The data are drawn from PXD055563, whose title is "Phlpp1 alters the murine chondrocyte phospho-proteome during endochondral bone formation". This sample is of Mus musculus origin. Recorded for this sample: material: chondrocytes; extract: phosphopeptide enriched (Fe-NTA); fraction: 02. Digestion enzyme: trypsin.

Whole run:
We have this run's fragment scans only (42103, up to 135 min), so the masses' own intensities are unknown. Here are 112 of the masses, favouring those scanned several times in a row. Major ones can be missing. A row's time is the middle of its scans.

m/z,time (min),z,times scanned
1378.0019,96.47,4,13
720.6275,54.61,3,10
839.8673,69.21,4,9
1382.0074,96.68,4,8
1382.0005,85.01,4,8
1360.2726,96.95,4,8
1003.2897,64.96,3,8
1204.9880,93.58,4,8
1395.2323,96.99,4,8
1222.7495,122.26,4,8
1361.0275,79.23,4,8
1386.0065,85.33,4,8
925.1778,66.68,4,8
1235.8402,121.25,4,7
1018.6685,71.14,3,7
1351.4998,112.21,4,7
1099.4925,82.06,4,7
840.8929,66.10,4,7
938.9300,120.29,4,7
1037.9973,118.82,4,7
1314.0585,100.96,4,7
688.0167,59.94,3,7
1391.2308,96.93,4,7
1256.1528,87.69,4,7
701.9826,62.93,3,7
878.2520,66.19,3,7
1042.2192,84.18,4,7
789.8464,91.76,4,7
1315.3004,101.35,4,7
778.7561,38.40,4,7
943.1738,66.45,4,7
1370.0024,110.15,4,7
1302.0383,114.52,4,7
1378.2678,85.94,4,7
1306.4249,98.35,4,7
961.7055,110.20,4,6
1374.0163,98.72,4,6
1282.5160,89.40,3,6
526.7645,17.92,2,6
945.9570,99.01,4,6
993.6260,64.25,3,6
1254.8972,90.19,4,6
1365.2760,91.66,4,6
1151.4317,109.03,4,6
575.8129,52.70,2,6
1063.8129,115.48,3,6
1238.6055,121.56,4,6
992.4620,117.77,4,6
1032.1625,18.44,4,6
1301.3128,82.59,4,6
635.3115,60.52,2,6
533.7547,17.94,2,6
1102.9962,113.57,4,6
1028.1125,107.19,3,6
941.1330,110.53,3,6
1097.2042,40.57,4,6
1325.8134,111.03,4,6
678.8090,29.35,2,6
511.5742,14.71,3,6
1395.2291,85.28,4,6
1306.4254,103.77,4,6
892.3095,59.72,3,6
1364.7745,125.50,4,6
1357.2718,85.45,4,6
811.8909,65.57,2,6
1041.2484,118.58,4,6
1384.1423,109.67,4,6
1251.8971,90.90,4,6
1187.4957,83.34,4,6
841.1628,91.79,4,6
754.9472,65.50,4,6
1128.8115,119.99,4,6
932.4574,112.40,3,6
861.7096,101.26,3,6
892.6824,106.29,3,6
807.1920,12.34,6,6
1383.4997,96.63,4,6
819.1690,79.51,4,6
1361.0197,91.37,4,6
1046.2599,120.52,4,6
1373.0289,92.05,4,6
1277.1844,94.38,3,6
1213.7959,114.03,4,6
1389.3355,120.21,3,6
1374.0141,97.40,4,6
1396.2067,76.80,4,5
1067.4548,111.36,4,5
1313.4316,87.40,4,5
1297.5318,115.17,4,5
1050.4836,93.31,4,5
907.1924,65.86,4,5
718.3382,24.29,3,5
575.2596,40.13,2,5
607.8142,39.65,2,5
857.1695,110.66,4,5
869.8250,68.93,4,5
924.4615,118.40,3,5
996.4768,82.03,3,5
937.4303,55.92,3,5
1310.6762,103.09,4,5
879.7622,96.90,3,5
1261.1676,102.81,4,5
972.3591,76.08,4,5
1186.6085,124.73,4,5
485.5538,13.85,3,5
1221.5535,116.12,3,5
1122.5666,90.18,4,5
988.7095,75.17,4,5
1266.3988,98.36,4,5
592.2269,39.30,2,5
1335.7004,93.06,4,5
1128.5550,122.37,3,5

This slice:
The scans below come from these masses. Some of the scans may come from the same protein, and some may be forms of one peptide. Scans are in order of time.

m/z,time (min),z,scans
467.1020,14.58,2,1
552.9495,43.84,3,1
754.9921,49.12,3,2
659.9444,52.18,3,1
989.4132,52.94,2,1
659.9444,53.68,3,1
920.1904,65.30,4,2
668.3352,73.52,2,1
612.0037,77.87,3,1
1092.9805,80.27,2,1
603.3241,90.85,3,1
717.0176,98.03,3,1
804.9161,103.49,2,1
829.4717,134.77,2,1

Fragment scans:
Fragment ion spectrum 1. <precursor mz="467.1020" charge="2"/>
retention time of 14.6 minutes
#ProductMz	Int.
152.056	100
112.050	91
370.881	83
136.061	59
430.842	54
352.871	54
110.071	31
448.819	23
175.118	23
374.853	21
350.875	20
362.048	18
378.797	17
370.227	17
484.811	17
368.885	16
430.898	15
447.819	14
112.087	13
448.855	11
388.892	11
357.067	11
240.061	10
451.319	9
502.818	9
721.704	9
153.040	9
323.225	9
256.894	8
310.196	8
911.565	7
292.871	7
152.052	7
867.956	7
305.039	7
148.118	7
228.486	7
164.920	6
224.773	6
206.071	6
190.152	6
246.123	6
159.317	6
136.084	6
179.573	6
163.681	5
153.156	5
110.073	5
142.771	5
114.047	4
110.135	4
Best hit: no peptide assigned

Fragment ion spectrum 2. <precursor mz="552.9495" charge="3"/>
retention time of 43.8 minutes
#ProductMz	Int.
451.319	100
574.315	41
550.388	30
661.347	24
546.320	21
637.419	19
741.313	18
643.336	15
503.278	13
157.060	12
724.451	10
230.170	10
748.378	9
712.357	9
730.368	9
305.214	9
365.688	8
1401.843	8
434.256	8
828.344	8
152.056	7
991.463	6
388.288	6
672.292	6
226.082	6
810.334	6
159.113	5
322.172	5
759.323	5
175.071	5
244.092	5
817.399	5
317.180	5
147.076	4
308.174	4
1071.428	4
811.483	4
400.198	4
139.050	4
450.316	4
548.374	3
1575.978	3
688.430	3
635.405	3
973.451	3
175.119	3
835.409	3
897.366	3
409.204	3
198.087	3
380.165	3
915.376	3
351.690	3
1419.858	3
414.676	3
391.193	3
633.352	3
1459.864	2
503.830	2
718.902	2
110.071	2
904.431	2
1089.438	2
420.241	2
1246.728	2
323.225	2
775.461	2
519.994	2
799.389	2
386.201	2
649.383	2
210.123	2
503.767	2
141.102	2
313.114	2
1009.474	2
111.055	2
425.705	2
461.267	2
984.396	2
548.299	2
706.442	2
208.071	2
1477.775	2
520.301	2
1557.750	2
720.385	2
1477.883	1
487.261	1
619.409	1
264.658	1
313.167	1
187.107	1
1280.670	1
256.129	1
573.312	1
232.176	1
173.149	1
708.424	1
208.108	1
Best hit: (+304.21)-ES(+79.97)ASSSSSVK(+304.21)
Posterior probability: 99%
Runners-up: none
From: DNA methyltransferase 1-associated protein 1 (Dmap1, Q9JI44)
Assigned peaks:
451.319: y(1)
550.388: y(2)
637.419: y(3)
724.451: y(4)
811.483: y(5)
434.256: b(1)
672.292: b(3)
759.323: b(4)
619.409: y(3)-H2O
706.442: y(4)-H2O
503.278: b(2)-H3PO4
574.315: b(3)-H3PO4
661.347: b(4)-H3PO4
741.313: b(4)-H2O
748.378: b(5)-H3PO4
828.344: b(5)-H2O
835.409: b(6)-H3PO4
915.376: b(6)-H2O
1009.474: b(8)-H3PO4
1089.438: b(8)-H2O
147.076: int SS-CO
157.060: int SS-H2O
159.113: int SV-CO
175.071: int SS
187.107: int SV
305.214: cleaved tag

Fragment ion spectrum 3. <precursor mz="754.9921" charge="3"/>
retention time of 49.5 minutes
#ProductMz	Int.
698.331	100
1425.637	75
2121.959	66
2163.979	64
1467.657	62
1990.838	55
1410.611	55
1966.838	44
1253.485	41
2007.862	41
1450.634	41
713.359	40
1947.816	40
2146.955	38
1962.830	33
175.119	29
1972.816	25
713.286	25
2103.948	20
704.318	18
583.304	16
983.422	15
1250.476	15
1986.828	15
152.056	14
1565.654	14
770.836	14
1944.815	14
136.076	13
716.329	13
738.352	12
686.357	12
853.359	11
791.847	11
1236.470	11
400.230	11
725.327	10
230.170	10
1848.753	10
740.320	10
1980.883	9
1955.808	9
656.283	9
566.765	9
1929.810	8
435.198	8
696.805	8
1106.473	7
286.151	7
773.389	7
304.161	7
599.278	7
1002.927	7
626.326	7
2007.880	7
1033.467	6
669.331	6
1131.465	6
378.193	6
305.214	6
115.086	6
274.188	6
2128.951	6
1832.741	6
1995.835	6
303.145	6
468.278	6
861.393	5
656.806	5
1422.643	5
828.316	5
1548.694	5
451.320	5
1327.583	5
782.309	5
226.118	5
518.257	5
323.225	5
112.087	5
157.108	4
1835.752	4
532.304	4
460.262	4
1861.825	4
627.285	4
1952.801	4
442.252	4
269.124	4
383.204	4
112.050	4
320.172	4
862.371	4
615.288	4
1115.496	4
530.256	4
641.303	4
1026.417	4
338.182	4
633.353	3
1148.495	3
Best hit: (+304.21)-YDDYRDYDS(+79.97)PERER
Posterior probability: 99%
Runners-up: none
From: RNA-binding protein 5 (Rbm5, Q91YE7)
Assigned peaks:
175.119: y(1)
304.161: y(2)
460.262: y(3)
686.357: y(5)
853.359: y(6)
468.278: b(1)
583.304: b(2)
698.331: b(3)
861.393: b(4)
566.765: b(6)++
1410.611: b(8)
157.108: y(1)-H2O
286.151: y(2)-H2O
442.252: y(3)-H2O
669.331: y(5)-NH3
378.193: y(6)-H3PO4++
1033.467: y(8)-H3PO4
1148.495: y(9)-H3PO4
1467.657: y(11)-H3PO4
791.847: y(12)-H3PO4++
1115.496: b(6)-NH3
696.805: b(8)-H2O++
740.320: b(9)-H3PO4++
1861.825: b(12)-H3PO4
383.204: int PER
435.198: int DYR
112.087: immonium R-NH3
136.076: immonium Y
305.214: cleaved tag

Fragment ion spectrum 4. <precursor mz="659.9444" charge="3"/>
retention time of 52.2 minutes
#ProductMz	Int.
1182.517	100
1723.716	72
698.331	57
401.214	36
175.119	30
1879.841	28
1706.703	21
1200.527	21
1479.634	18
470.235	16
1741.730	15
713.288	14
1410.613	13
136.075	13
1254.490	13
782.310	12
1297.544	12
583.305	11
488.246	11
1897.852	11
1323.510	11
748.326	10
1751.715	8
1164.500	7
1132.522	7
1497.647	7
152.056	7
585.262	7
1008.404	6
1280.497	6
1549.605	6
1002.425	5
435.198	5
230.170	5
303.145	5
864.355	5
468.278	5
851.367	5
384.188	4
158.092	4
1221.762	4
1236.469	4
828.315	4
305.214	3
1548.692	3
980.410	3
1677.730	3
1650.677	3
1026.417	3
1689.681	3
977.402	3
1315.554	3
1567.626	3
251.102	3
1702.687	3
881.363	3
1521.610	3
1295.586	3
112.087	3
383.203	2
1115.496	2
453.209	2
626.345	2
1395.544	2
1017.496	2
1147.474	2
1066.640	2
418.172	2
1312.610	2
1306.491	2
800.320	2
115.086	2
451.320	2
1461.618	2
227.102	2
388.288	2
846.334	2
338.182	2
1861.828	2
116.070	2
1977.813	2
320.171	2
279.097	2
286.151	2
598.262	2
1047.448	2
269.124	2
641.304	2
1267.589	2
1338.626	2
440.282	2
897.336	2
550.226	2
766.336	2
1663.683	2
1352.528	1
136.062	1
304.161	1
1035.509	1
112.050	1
Relative to scan 3, this peptide measures about 285.14 Da lighter. The peaks in common include scan 3's b(1), b(2), b(3), b(8), y(1) and y(2). Shifted by that mass: that scan's y(5) to 401.214 (y(3) here).
Best hit: (+304.21)-YDDYRDYDS(+79.97)PER
Posterior probability: 99%
Runners-up: none
From: RNA-binding protein 5 (Rbm5, Q91YE7)
Assigned peaks:
175.119: y(1)
304.161: y(2)
401.214: y(3)
1280.497: y(9)
468.278: b(1)
583.305: b(2)
698.331: b(3)
1017.496: b(5)
1132.522: b(6)
1295.586: b(7)
1410.613: b(8)
158.092: y(1)-NH3
286.151: y(2)-H2O
383.203: y(3)-H2O
384.188: y(3)-NH3
470.235: y(4)-H3PO4
585.262: y(5)-H3PO4
748.326: y(6)-H3PO4
1182.517: y(9)-H3PO4
1297.544: y(10)-H3PO4
1115.496: b(6)-NH3
1479.634: b(9)-H3PO4
440.282: a(1)
1267.589: a(7)
1977.813: prec
227.102: int PE
251.102: int DY-CO
279.097: int DY
320.171: int YR
435.198: int DYR
550.226: int DDYR
598.262: int YRDY
112.087: immonium R-NH3
136.075: immonium Y
305.214: cleaved tag

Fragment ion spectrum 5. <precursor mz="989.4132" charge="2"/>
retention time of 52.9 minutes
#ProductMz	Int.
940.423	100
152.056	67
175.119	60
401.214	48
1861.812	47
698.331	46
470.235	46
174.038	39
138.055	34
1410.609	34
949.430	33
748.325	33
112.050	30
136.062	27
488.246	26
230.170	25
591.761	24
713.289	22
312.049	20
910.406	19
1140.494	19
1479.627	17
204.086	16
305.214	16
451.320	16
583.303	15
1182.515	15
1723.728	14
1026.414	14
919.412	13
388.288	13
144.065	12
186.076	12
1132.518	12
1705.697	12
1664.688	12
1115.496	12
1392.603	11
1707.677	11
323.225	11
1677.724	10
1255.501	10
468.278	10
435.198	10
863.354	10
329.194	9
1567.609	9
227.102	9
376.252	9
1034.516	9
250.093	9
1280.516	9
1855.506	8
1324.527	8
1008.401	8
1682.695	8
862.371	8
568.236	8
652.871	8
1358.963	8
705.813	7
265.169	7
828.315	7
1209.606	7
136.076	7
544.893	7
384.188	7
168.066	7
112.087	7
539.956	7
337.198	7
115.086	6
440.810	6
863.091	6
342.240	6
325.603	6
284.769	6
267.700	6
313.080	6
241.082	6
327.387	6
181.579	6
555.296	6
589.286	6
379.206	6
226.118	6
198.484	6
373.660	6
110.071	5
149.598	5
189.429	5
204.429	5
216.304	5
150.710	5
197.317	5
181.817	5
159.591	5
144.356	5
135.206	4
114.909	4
The same neutral mass as scan 4, in a different charge state. Shared peaks include that scan's b(1), b(2), b(3), b(6), b(8), y(1) and y(3).
Best hit: (+304.21)-YDDYRDYDS(+79.97)PER
Posterior probability: 99%
Runners-up: none
From: RNA-binding protein 5 (Rbm5, Q91YE7)
Assigned peaks:
175.119: y(1)
401.214: y(3)
468.278: b(1)
583.303: b(2)
698.331: b(3)
1132.518: b(6)
1410.609: b(8)
705.813: b(8)++
384.188: y(3)-NH3
470.235: y(4)-H3PO4
748.325: y(6)-H3PO4
863.354: y(7)-H3PO4
1182.515: y(9)-H3PO4
591.761: y(9)-H3PO4++
1115.496: b(6)-NH3
1392.603: b(8)-H2O
1479.627: b(9)-H3PO4
940.423: prec-H3PO4++
435.198: int DYR
112.087: immonium R-NH3
136.076: immonium Y
305.214: cleaved tag

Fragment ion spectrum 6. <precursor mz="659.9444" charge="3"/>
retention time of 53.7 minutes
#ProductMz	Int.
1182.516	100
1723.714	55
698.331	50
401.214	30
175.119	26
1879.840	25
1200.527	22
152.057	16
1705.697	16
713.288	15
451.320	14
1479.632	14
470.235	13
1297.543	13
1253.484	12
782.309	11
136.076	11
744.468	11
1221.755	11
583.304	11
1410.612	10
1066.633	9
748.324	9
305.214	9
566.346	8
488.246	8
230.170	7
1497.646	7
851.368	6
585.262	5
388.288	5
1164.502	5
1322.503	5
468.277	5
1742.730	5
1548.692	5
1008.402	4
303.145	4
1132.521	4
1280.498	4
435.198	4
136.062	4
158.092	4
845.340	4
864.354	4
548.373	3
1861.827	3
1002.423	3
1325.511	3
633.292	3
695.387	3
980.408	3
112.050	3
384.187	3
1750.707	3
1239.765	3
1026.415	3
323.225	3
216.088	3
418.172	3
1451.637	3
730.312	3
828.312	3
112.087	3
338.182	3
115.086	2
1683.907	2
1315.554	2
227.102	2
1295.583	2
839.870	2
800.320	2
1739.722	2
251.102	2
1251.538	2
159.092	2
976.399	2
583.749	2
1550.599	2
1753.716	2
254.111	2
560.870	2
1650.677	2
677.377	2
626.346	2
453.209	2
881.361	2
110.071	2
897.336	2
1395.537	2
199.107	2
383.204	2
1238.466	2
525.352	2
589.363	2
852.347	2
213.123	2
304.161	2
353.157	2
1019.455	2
Same precursor as scan 4, but 2 min later. Shared peaks include that scan's b(3), b(6), b(7), b(8), y(1), y(2), y(3) and y(9).
Best hit: (+304.21)-YDDYRDYDS(+79.97)PER
Posterior probability: 99%
Runners-up: none
From: RNA-binding protein 5 (Rbm5, Q91YE7)
Assigned peaks:
175.119: y(1)
304.161: y(2)
401.214: y(3)
1280.498: y(9)
468.277: b(1)
583.304: b(2)
698.331: b(3)
1132.521: b(6)
1295.583: b(7)
1410.612: b(8)
158.092: y(1)-NH3
383.204: y(3)-H2O
384.187: y(3)-NH3
470.235: y(4)-H3PO4
585.262: y(5)-H3PO4
748.324: y(6)-H3PO4
1019.455: y(8)-H3PO4
1182.516: y(9)-H3PO4
1297.543: y(10)-H3PO4
1479.632: b(9)-H3PO4
199.107: int PE-CO
227.102: int PE
435.198: int DYR
112.087: immonium R-NH3
136.076: immonium Y
305.214: cleaved tag

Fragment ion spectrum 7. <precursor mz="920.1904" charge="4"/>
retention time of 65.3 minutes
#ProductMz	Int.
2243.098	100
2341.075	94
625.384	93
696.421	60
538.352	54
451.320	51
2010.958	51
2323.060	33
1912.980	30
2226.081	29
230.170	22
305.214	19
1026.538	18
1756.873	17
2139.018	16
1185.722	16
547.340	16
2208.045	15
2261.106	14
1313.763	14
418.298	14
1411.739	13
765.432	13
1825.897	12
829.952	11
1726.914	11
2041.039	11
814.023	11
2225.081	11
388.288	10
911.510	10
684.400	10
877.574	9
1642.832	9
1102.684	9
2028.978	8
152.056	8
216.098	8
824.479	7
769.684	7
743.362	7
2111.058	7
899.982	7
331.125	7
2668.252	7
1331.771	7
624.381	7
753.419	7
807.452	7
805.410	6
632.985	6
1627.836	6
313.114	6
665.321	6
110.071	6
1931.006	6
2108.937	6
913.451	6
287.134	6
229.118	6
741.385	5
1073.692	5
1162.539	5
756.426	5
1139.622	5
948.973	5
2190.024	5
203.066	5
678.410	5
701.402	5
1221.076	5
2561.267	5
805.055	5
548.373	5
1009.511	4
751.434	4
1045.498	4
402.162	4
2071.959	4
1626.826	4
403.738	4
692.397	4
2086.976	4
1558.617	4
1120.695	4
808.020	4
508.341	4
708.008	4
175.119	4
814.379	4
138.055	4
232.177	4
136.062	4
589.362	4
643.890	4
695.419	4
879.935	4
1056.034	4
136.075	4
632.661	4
Best hit: (+304.21)-LEHS(+79.97)K(+304.21)ESQES(+79.97)ADQSDVIDSQASSK(+304.21)
Posterior probability: 80%
Runners-up: (+304.21)-LEHSK(+304.21)ES(+79.97)QES(+79.97)ADQSDVIDSQASSK(+304.21) (20%)
From: Osteopontin (Spp1, P10923)
Assigned peaks for the first candidate:
451.320: y(1)
538.352: y(2)
625.384: y(3)
696.421: y(4)
824.479: y(5)
911.510: y(6)
1026.538: y(7)
1139.622: y(8)
418.298: b(1)
547.340: b(2)
684.400: b(3)
1627.836: b(8)
1756.873: b(9)
814.023: b(15)+++
678.410: y(4)-H2O
807.452: y(5)-NH3
403.738: y(5)-H2O++
1009.511: y(7)-NH3
753.419: b(4)-H3PO4
1185.722: b(5)-H3PO4
701.402: b(7)-H3PO4++
741.385: b(7)-H2O++
765.432: b(8)-H3PO4++
805.410: b(8)-H2O++
829.952: b(9)-H3PO4++
1825.897: b(10)-H3PO4
913.451: b(10)-H3PO4++
948.973: b(11)-H3PO4++
1221.076: b(16)-H3PO4++
287.134: int SQA
313.114: int DQS-H2O
331.125: int DQS
402.162: int ADQS
110.071: immonium H
305.214: cleaved tag

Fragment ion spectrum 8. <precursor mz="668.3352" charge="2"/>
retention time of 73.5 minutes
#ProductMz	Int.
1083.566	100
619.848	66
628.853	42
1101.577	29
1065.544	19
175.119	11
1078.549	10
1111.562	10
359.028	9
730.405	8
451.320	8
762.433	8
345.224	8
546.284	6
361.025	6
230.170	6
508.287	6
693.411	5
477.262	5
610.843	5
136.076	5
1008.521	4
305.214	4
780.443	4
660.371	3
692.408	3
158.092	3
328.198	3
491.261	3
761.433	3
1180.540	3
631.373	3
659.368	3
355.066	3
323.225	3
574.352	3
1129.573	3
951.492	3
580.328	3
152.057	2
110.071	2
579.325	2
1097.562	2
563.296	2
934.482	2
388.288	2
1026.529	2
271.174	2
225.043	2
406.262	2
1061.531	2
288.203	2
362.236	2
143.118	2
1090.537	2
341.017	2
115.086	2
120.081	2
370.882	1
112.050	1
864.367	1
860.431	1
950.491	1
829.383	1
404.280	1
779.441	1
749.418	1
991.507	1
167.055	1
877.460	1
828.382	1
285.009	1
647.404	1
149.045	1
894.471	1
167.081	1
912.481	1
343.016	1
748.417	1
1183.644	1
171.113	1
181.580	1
Best hit: (+304.21)-GDS(+79.97)LAYGLR
Posterior probability: 99%
Runners-up: none
From: Osteopontin (Spp1, P10923)
Assigned peaks:
175.119: y(1)
288.203: y(2)
345.224: y(3)
508.287: y(4)
579.325: y(5)
692.408: y(6)
362.236: b(1)
477.262: b(2)
828.382: b(5)
158.092: y(1)-NH3
271.174: y(2)-NH3
328.198: y(3)-NH3
491.261: y(4)-NH3
761.433: y(7)-H3PO4
546.284: b(3)-H3PO4
659.368: b(4)-H3PO4
730.405: b(5)-H3PO4
950.491: b(7)-H3PO4
136.076: immonium Y
305.214: cleaved tag

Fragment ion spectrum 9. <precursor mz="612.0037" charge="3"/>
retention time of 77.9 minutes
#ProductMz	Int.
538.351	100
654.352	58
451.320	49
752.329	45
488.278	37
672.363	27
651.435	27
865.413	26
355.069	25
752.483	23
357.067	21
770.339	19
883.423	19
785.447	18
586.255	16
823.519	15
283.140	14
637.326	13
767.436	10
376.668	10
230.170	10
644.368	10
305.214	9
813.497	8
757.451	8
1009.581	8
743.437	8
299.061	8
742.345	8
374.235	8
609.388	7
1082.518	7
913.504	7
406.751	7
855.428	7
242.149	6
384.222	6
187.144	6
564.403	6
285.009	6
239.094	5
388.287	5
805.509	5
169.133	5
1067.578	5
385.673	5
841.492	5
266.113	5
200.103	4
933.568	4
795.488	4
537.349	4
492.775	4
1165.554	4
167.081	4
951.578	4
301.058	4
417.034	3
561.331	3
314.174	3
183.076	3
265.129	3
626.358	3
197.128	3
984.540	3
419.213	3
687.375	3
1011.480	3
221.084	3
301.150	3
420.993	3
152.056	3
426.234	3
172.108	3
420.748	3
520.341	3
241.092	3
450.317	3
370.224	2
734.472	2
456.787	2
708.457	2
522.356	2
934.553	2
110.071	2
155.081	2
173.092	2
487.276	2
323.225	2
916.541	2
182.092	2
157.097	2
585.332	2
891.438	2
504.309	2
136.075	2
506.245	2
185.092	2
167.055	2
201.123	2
Best hit: (+304.21)-S(+79.97)NPSIQATLSK(+304.21)
Posterior probability: 99%
Runners-up: none
From: CREB-regulated transcription coactivator 3 (Crtc3, Q91X84)
Assigned peaks:
451.320: y(1)
538.351: y(2)
651.435: y(3)
752.483: y(4)
823.519: y(5)
951.578: y(6)
586.255: b(2)
770.339: b(4)
883.423: b(5)
1011.480: b(6)
1082.518: b(7)
520.341: y(2)-H2O
734.472: y(4)-H2O
805.509: y(5)-H2O
933.568: y(6)-H2O
934.553: y(6)-NH3
488.278: b(2)-H3PO4
585.332: b(3)-H3PO4
672.363: b(4)-H3PO4
752.329: b(4)-H2O
785.447: b(5)-H3PO4
865.413: b(5)-H2O
913.504: b(6)-H3PO4
984.540: b(7)-H3PO4
1165.554: b(8)-H2O
742.345: a(4)
855.428: a(5)
155.081: int AT-H2O
157.097: int PS-CO
167.081: int PS-H2O
172.108: int QA-CO
173.092: int AT
185.092: int PS
200.103: int QA
201.123: int SI
242.149: int IQ
283.140: int QAT-H2O
301.150: int QAT
426.234: int PSIQ
305.214: cleaved tag

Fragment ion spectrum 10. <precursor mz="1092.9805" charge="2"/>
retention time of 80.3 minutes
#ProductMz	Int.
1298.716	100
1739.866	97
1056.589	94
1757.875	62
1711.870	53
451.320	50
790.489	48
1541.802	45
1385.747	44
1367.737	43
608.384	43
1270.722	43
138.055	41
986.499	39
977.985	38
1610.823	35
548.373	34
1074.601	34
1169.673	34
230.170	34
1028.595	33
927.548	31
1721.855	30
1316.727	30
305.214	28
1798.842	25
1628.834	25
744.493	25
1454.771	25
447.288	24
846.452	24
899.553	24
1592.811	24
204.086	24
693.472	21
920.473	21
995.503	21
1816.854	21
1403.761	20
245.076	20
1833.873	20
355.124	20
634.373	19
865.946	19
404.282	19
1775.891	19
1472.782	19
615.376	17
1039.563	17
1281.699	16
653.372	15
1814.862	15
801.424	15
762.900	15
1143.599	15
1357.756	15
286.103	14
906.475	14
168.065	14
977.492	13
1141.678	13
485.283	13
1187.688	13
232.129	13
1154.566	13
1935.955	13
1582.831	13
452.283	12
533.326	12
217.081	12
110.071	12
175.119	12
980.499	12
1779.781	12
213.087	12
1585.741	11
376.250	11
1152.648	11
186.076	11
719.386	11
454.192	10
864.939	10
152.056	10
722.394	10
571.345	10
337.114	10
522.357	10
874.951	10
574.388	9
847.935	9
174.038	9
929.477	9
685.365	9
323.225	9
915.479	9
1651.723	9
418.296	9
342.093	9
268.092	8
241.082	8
Best hit: (+304.21)-FRIS(+79.97)HELESSSS(+79.97)EVN
Posterior probability: 45%
Runners-up: (+304.21)-FRIS(+79.97)HELESSS(+79.97)SEVN (30%); (+304.21)-FRIS(+79.97)HELESS(+79.97)SSEVN (5%); (+304.21)-FRISHELESSS(+79.97)S(+79.97)EVN (5%)
From: Osteopontin (Spp1, P10923)
Assigned peaks for the first candidate:
232.129: y(2)
452.283: b(1)
608.384: b(2)
1154.566: b(6)
790.489: b(4)-H3PO4
927.548: b(5)-H3PO4
1056.589: b(6)-H3PO4
1169.673: b(7)-H3PO4
1298.716: b(8)-H3PO4
1385.747: b(9)-H3PO4
1472.782: b(10)-H3PO4
977.985: b(14)-H3PO4++
693.472: a(3)
110.071: immonium H
305.214: cleaved tag

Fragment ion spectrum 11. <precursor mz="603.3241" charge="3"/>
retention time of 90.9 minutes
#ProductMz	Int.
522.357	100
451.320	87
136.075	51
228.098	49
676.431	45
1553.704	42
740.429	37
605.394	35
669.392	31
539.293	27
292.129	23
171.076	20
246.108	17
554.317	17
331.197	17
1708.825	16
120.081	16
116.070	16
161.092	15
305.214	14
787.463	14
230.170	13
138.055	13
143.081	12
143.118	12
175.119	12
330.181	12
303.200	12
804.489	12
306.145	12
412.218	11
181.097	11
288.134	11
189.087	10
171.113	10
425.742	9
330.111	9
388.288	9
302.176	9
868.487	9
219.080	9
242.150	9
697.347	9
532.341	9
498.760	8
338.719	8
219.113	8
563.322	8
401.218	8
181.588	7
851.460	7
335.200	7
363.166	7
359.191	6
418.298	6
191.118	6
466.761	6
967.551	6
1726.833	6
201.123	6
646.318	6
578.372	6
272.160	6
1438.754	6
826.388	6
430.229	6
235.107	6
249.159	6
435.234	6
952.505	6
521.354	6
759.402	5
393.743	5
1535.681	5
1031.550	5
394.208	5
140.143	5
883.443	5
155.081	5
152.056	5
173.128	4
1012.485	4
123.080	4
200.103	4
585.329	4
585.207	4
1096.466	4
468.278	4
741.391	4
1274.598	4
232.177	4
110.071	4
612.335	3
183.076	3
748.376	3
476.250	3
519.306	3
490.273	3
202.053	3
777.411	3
Best hit: STGLAFSLYQAM(+15.99)AK(+304.21)
Posterior probability: 99%
Runners-up: none
From: Serpin H1 (Serpinh1, P19324)
Assigned peaks:
451.320: y(1)
522.357: y(2)
669.392: y(3)
335.200: y(3)++
740.429: y(4)
868.487: y(5)
1031.550: y(6)
189.087: b(2)
246.108: b(3)
359.191: b(4)
430.229: b(5)
777.411: b(8)
605.394: y(3)-CH4SO
303.200: y(3)-CH4SO++
676.431: y(4)-CH4SO
804.489: y(5)-CH4SO
851.460: y(5)-NH3
967.551: y(6)-CH4SO
171.076: b(2)-H2O
228.098: b(3)-H2O
412.218: b(5)-H2O
646.318: b(7)-H2O
759.402: b(8)-H2O
161.092: a(2)
331.197: a(4)
143.118: int GL-CO
171.113: int GL
173.128: int SL-CO
191.118: int AF-CO
200.103: int QA
201.123: int SL
219.080: int AM(+15.99)
219.113: int AF
235.107: int FS
242.150: int GLA
272.160: int TGL
288.134: int AFS-H2O
292.129: int YQ
306.145: int AFS
363.166: int YQA
476.250: int LYQA
120.081: immonium F
136.075: immonium Y
305.214: cleaved tag

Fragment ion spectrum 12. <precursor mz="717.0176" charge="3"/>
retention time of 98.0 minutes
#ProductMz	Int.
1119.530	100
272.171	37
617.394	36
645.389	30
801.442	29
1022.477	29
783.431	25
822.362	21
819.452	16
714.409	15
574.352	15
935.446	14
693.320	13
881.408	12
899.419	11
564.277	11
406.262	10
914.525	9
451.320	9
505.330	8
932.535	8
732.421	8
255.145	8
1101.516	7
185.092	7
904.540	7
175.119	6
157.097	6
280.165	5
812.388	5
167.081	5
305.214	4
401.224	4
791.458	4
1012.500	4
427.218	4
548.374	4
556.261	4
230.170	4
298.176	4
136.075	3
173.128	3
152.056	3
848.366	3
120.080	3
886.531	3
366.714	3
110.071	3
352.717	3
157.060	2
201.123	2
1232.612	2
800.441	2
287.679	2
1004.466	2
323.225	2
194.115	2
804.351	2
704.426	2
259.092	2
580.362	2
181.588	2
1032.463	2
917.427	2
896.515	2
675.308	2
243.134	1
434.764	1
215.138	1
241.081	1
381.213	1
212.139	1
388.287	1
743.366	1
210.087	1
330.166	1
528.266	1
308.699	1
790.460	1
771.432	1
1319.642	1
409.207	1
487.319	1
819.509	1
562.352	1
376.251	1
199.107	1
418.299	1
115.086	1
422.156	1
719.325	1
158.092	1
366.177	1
Best hit: (+304.21)-TVS(+79.97)ASSLPSLEEYEPR
Posterior probability: 99%
Runners-up: none
From: Probable helicase with zinc finger domain (Helz, Q6DFV5)
Assigned peaks:
175.119: y(1)
272.171: y(2)
564.277: y(4)
693.320: y(5)
822.362: y(6)
935.446: y(7)
1022.477: y(8)
1119.530: y(9)
1232.612: y(10)
1319.642: y(11)
406.262: b(1)
505.330: b(2)
743.366: b(4)
917.427: b(6)
158.092: y(1)-NH3
255.145: y(2)-NH3
675.308: y(5)-H2O
804.351: y(6)-H2O
1004.466: y(8)-H2O
1101.516: y(9)-H2O
487.319: b(2)-H2O
574.352: b(3)-H3PO4
645.389: b(4)-H3PO4
732.421: b(5)-H3PO4
812.388: b(5)-H2O
819.452: b(6)-H3PO4
899.419: b(6)-H2O
932.535: b(7)-H3PO4
1012.500: b(7)-H2O
157.097: int PS-CO
167.081: int PS-H2O
173.128: int SL-CO
185.092: int PS
201.123: int SL
215.138: int LE-CO
241.081: int EE-H2O
243.134: int LE
259.092: int EE
280.165: int SLP-H2O
298.176: int SLP
330.166: int SLE
422.156: int EEY
427.218: int PSLE
556.261: int PSLEE
719.325: int PSLEEY
136.075: immonium Y
305.214: cleaved tag

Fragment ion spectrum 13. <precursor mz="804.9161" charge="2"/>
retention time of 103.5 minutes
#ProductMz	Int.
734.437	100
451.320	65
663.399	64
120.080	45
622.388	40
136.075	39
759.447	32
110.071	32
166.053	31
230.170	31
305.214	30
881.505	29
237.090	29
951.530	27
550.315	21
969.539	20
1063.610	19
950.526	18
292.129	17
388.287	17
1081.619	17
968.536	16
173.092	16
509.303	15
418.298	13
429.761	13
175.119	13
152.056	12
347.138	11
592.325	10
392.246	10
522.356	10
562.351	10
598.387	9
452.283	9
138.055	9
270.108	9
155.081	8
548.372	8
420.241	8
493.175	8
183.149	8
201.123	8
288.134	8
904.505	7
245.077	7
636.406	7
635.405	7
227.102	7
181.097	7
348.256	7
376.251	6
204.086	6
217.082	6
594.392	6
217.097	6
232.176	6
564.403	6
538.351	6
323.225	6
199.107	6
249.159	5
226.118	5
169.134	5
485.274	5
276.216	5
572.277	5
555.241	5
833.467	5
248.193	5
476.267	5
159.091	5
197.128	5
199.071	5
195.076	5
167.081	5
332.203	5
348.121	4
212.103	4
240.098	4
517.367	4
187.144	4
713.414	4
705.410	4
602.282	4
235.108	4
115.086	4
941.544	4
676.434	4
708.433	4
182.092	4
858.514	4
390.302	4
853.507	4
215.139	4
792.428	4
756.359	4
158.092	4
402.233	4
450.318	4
Best hit: (+304.21)-STGLAFSLYQAM(+15.99)
Posterior probability: 99%
Runners-up: none
From: Serpin H1 (Serpinh1, P19324)
Assigned peaks:
166.053: y(1)
237.090: y(2)
392.246: b(1)
550.315: b(3)
663.399: b(4)
734.437: b(5)
881.505: b(6)
968.536: b(7)
1081.619: b(8)
173.092: y(2)-CH4SO
347.138: y(3)-H2O
348.121: y(3)-NH3
950.526: b(7)-H2O
1063.610: b(8)-H2O
635.405: a(4)
853.507: a(6)
120.080: immonium F
136.075: immonium Y
305.214: cleaved tag

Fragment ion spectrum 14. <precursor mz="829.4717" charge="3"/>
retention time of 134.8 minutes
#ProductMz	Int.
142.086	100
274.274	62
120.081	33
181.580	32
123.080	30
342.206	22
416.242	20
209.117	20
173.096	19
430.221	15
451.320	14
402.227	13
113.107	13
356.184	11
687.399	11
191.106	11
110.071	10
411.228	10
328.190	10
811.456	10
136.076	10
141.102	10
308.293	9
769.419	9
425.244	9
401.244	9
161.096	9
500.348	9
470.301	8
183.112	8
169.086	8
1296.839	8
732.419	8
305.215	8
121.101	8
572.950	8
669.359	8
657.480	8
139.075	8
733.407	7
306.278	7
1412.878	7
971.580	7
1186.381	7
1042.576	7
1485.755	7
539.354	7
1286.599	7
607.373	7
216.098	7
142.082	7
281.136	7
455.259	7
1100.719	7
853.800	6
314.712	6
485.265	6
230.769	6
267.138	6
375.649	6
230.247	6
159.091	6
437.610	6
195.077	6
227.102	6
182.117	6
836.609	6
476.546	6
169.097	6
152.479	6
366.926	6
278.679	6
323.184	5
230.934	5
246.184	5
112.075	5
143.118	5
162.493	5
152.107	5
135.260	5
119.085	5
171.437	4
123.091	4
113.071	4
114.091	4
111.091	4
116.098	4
Best hit: unidentified

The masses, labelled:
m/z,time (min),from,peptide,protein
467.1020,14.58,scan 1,no label,-
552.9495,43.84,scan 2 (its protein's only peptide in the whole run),(+304.21)-ES(+79.97)ASSSSSVK(+304.21),Dmap1 (rests on one peptide)
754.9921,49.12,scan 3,(+304.21)-YDDYRDYDS(+79.97)PERER,Rbm5
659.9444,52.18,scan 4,(+304.21)-YDDYRDYDS(+79.97)PER,Rbm5
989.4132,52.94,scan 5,(+304.21)-YDDYRDYDS(+79.97)PER,Rbm5
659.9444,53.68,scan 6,(+304.21)-YDDYRDYDS(+79.97)PER,Rbm5
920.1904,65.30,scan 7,(+304.21)-LEHS(+79.97)K(+304.21)ESQES(+79.97)ADQSDVIDSQASSK(+304.21) (site uncertain),Spp1
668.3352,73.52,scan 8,(+304.21)-GDS(+79.97)LAYGLR,Spp1
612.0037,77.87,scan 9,(+304.21)-S(+79.97)NPSIQATLSK(+304.21),Crtc3
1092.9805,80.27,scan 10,(+304.21)-FRIS(+79.97)HELESSSS(+79.97)EVN (site uncertain),Spp1
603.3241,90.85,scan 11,STGLAFSLYQAM(+15.99)AK(+304.21),Serpinh1
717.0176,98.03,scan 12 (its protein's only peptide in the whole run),(+304.21)-TVS(+79.97)ASSLPSLEEYEPR,Helz (rests on one peptide)
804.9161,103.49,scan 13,(+304.21)-STGLAFSLYQAM(+15.99),Serpinh1
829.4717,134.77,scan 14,no label,-

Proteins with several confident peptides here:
- Scans 3, 4, 5 and 6: 2 peptides of RNA-binding protein 5 (Rbm5, Q91YE7). These scans cover residues 51-64 of its 815 residues.
- Scans 7, 8 and 10: 3 peptides of Osteopontin (Spp1, P10923). These scans cover residues 145-153, 225-248 and 280-294 of its 294 residues.
- Scans 11 and 13: 2 peptides of Serpin H1 (Serpinh1, P19324). These scans cover residues 46-59 of its 417 residues.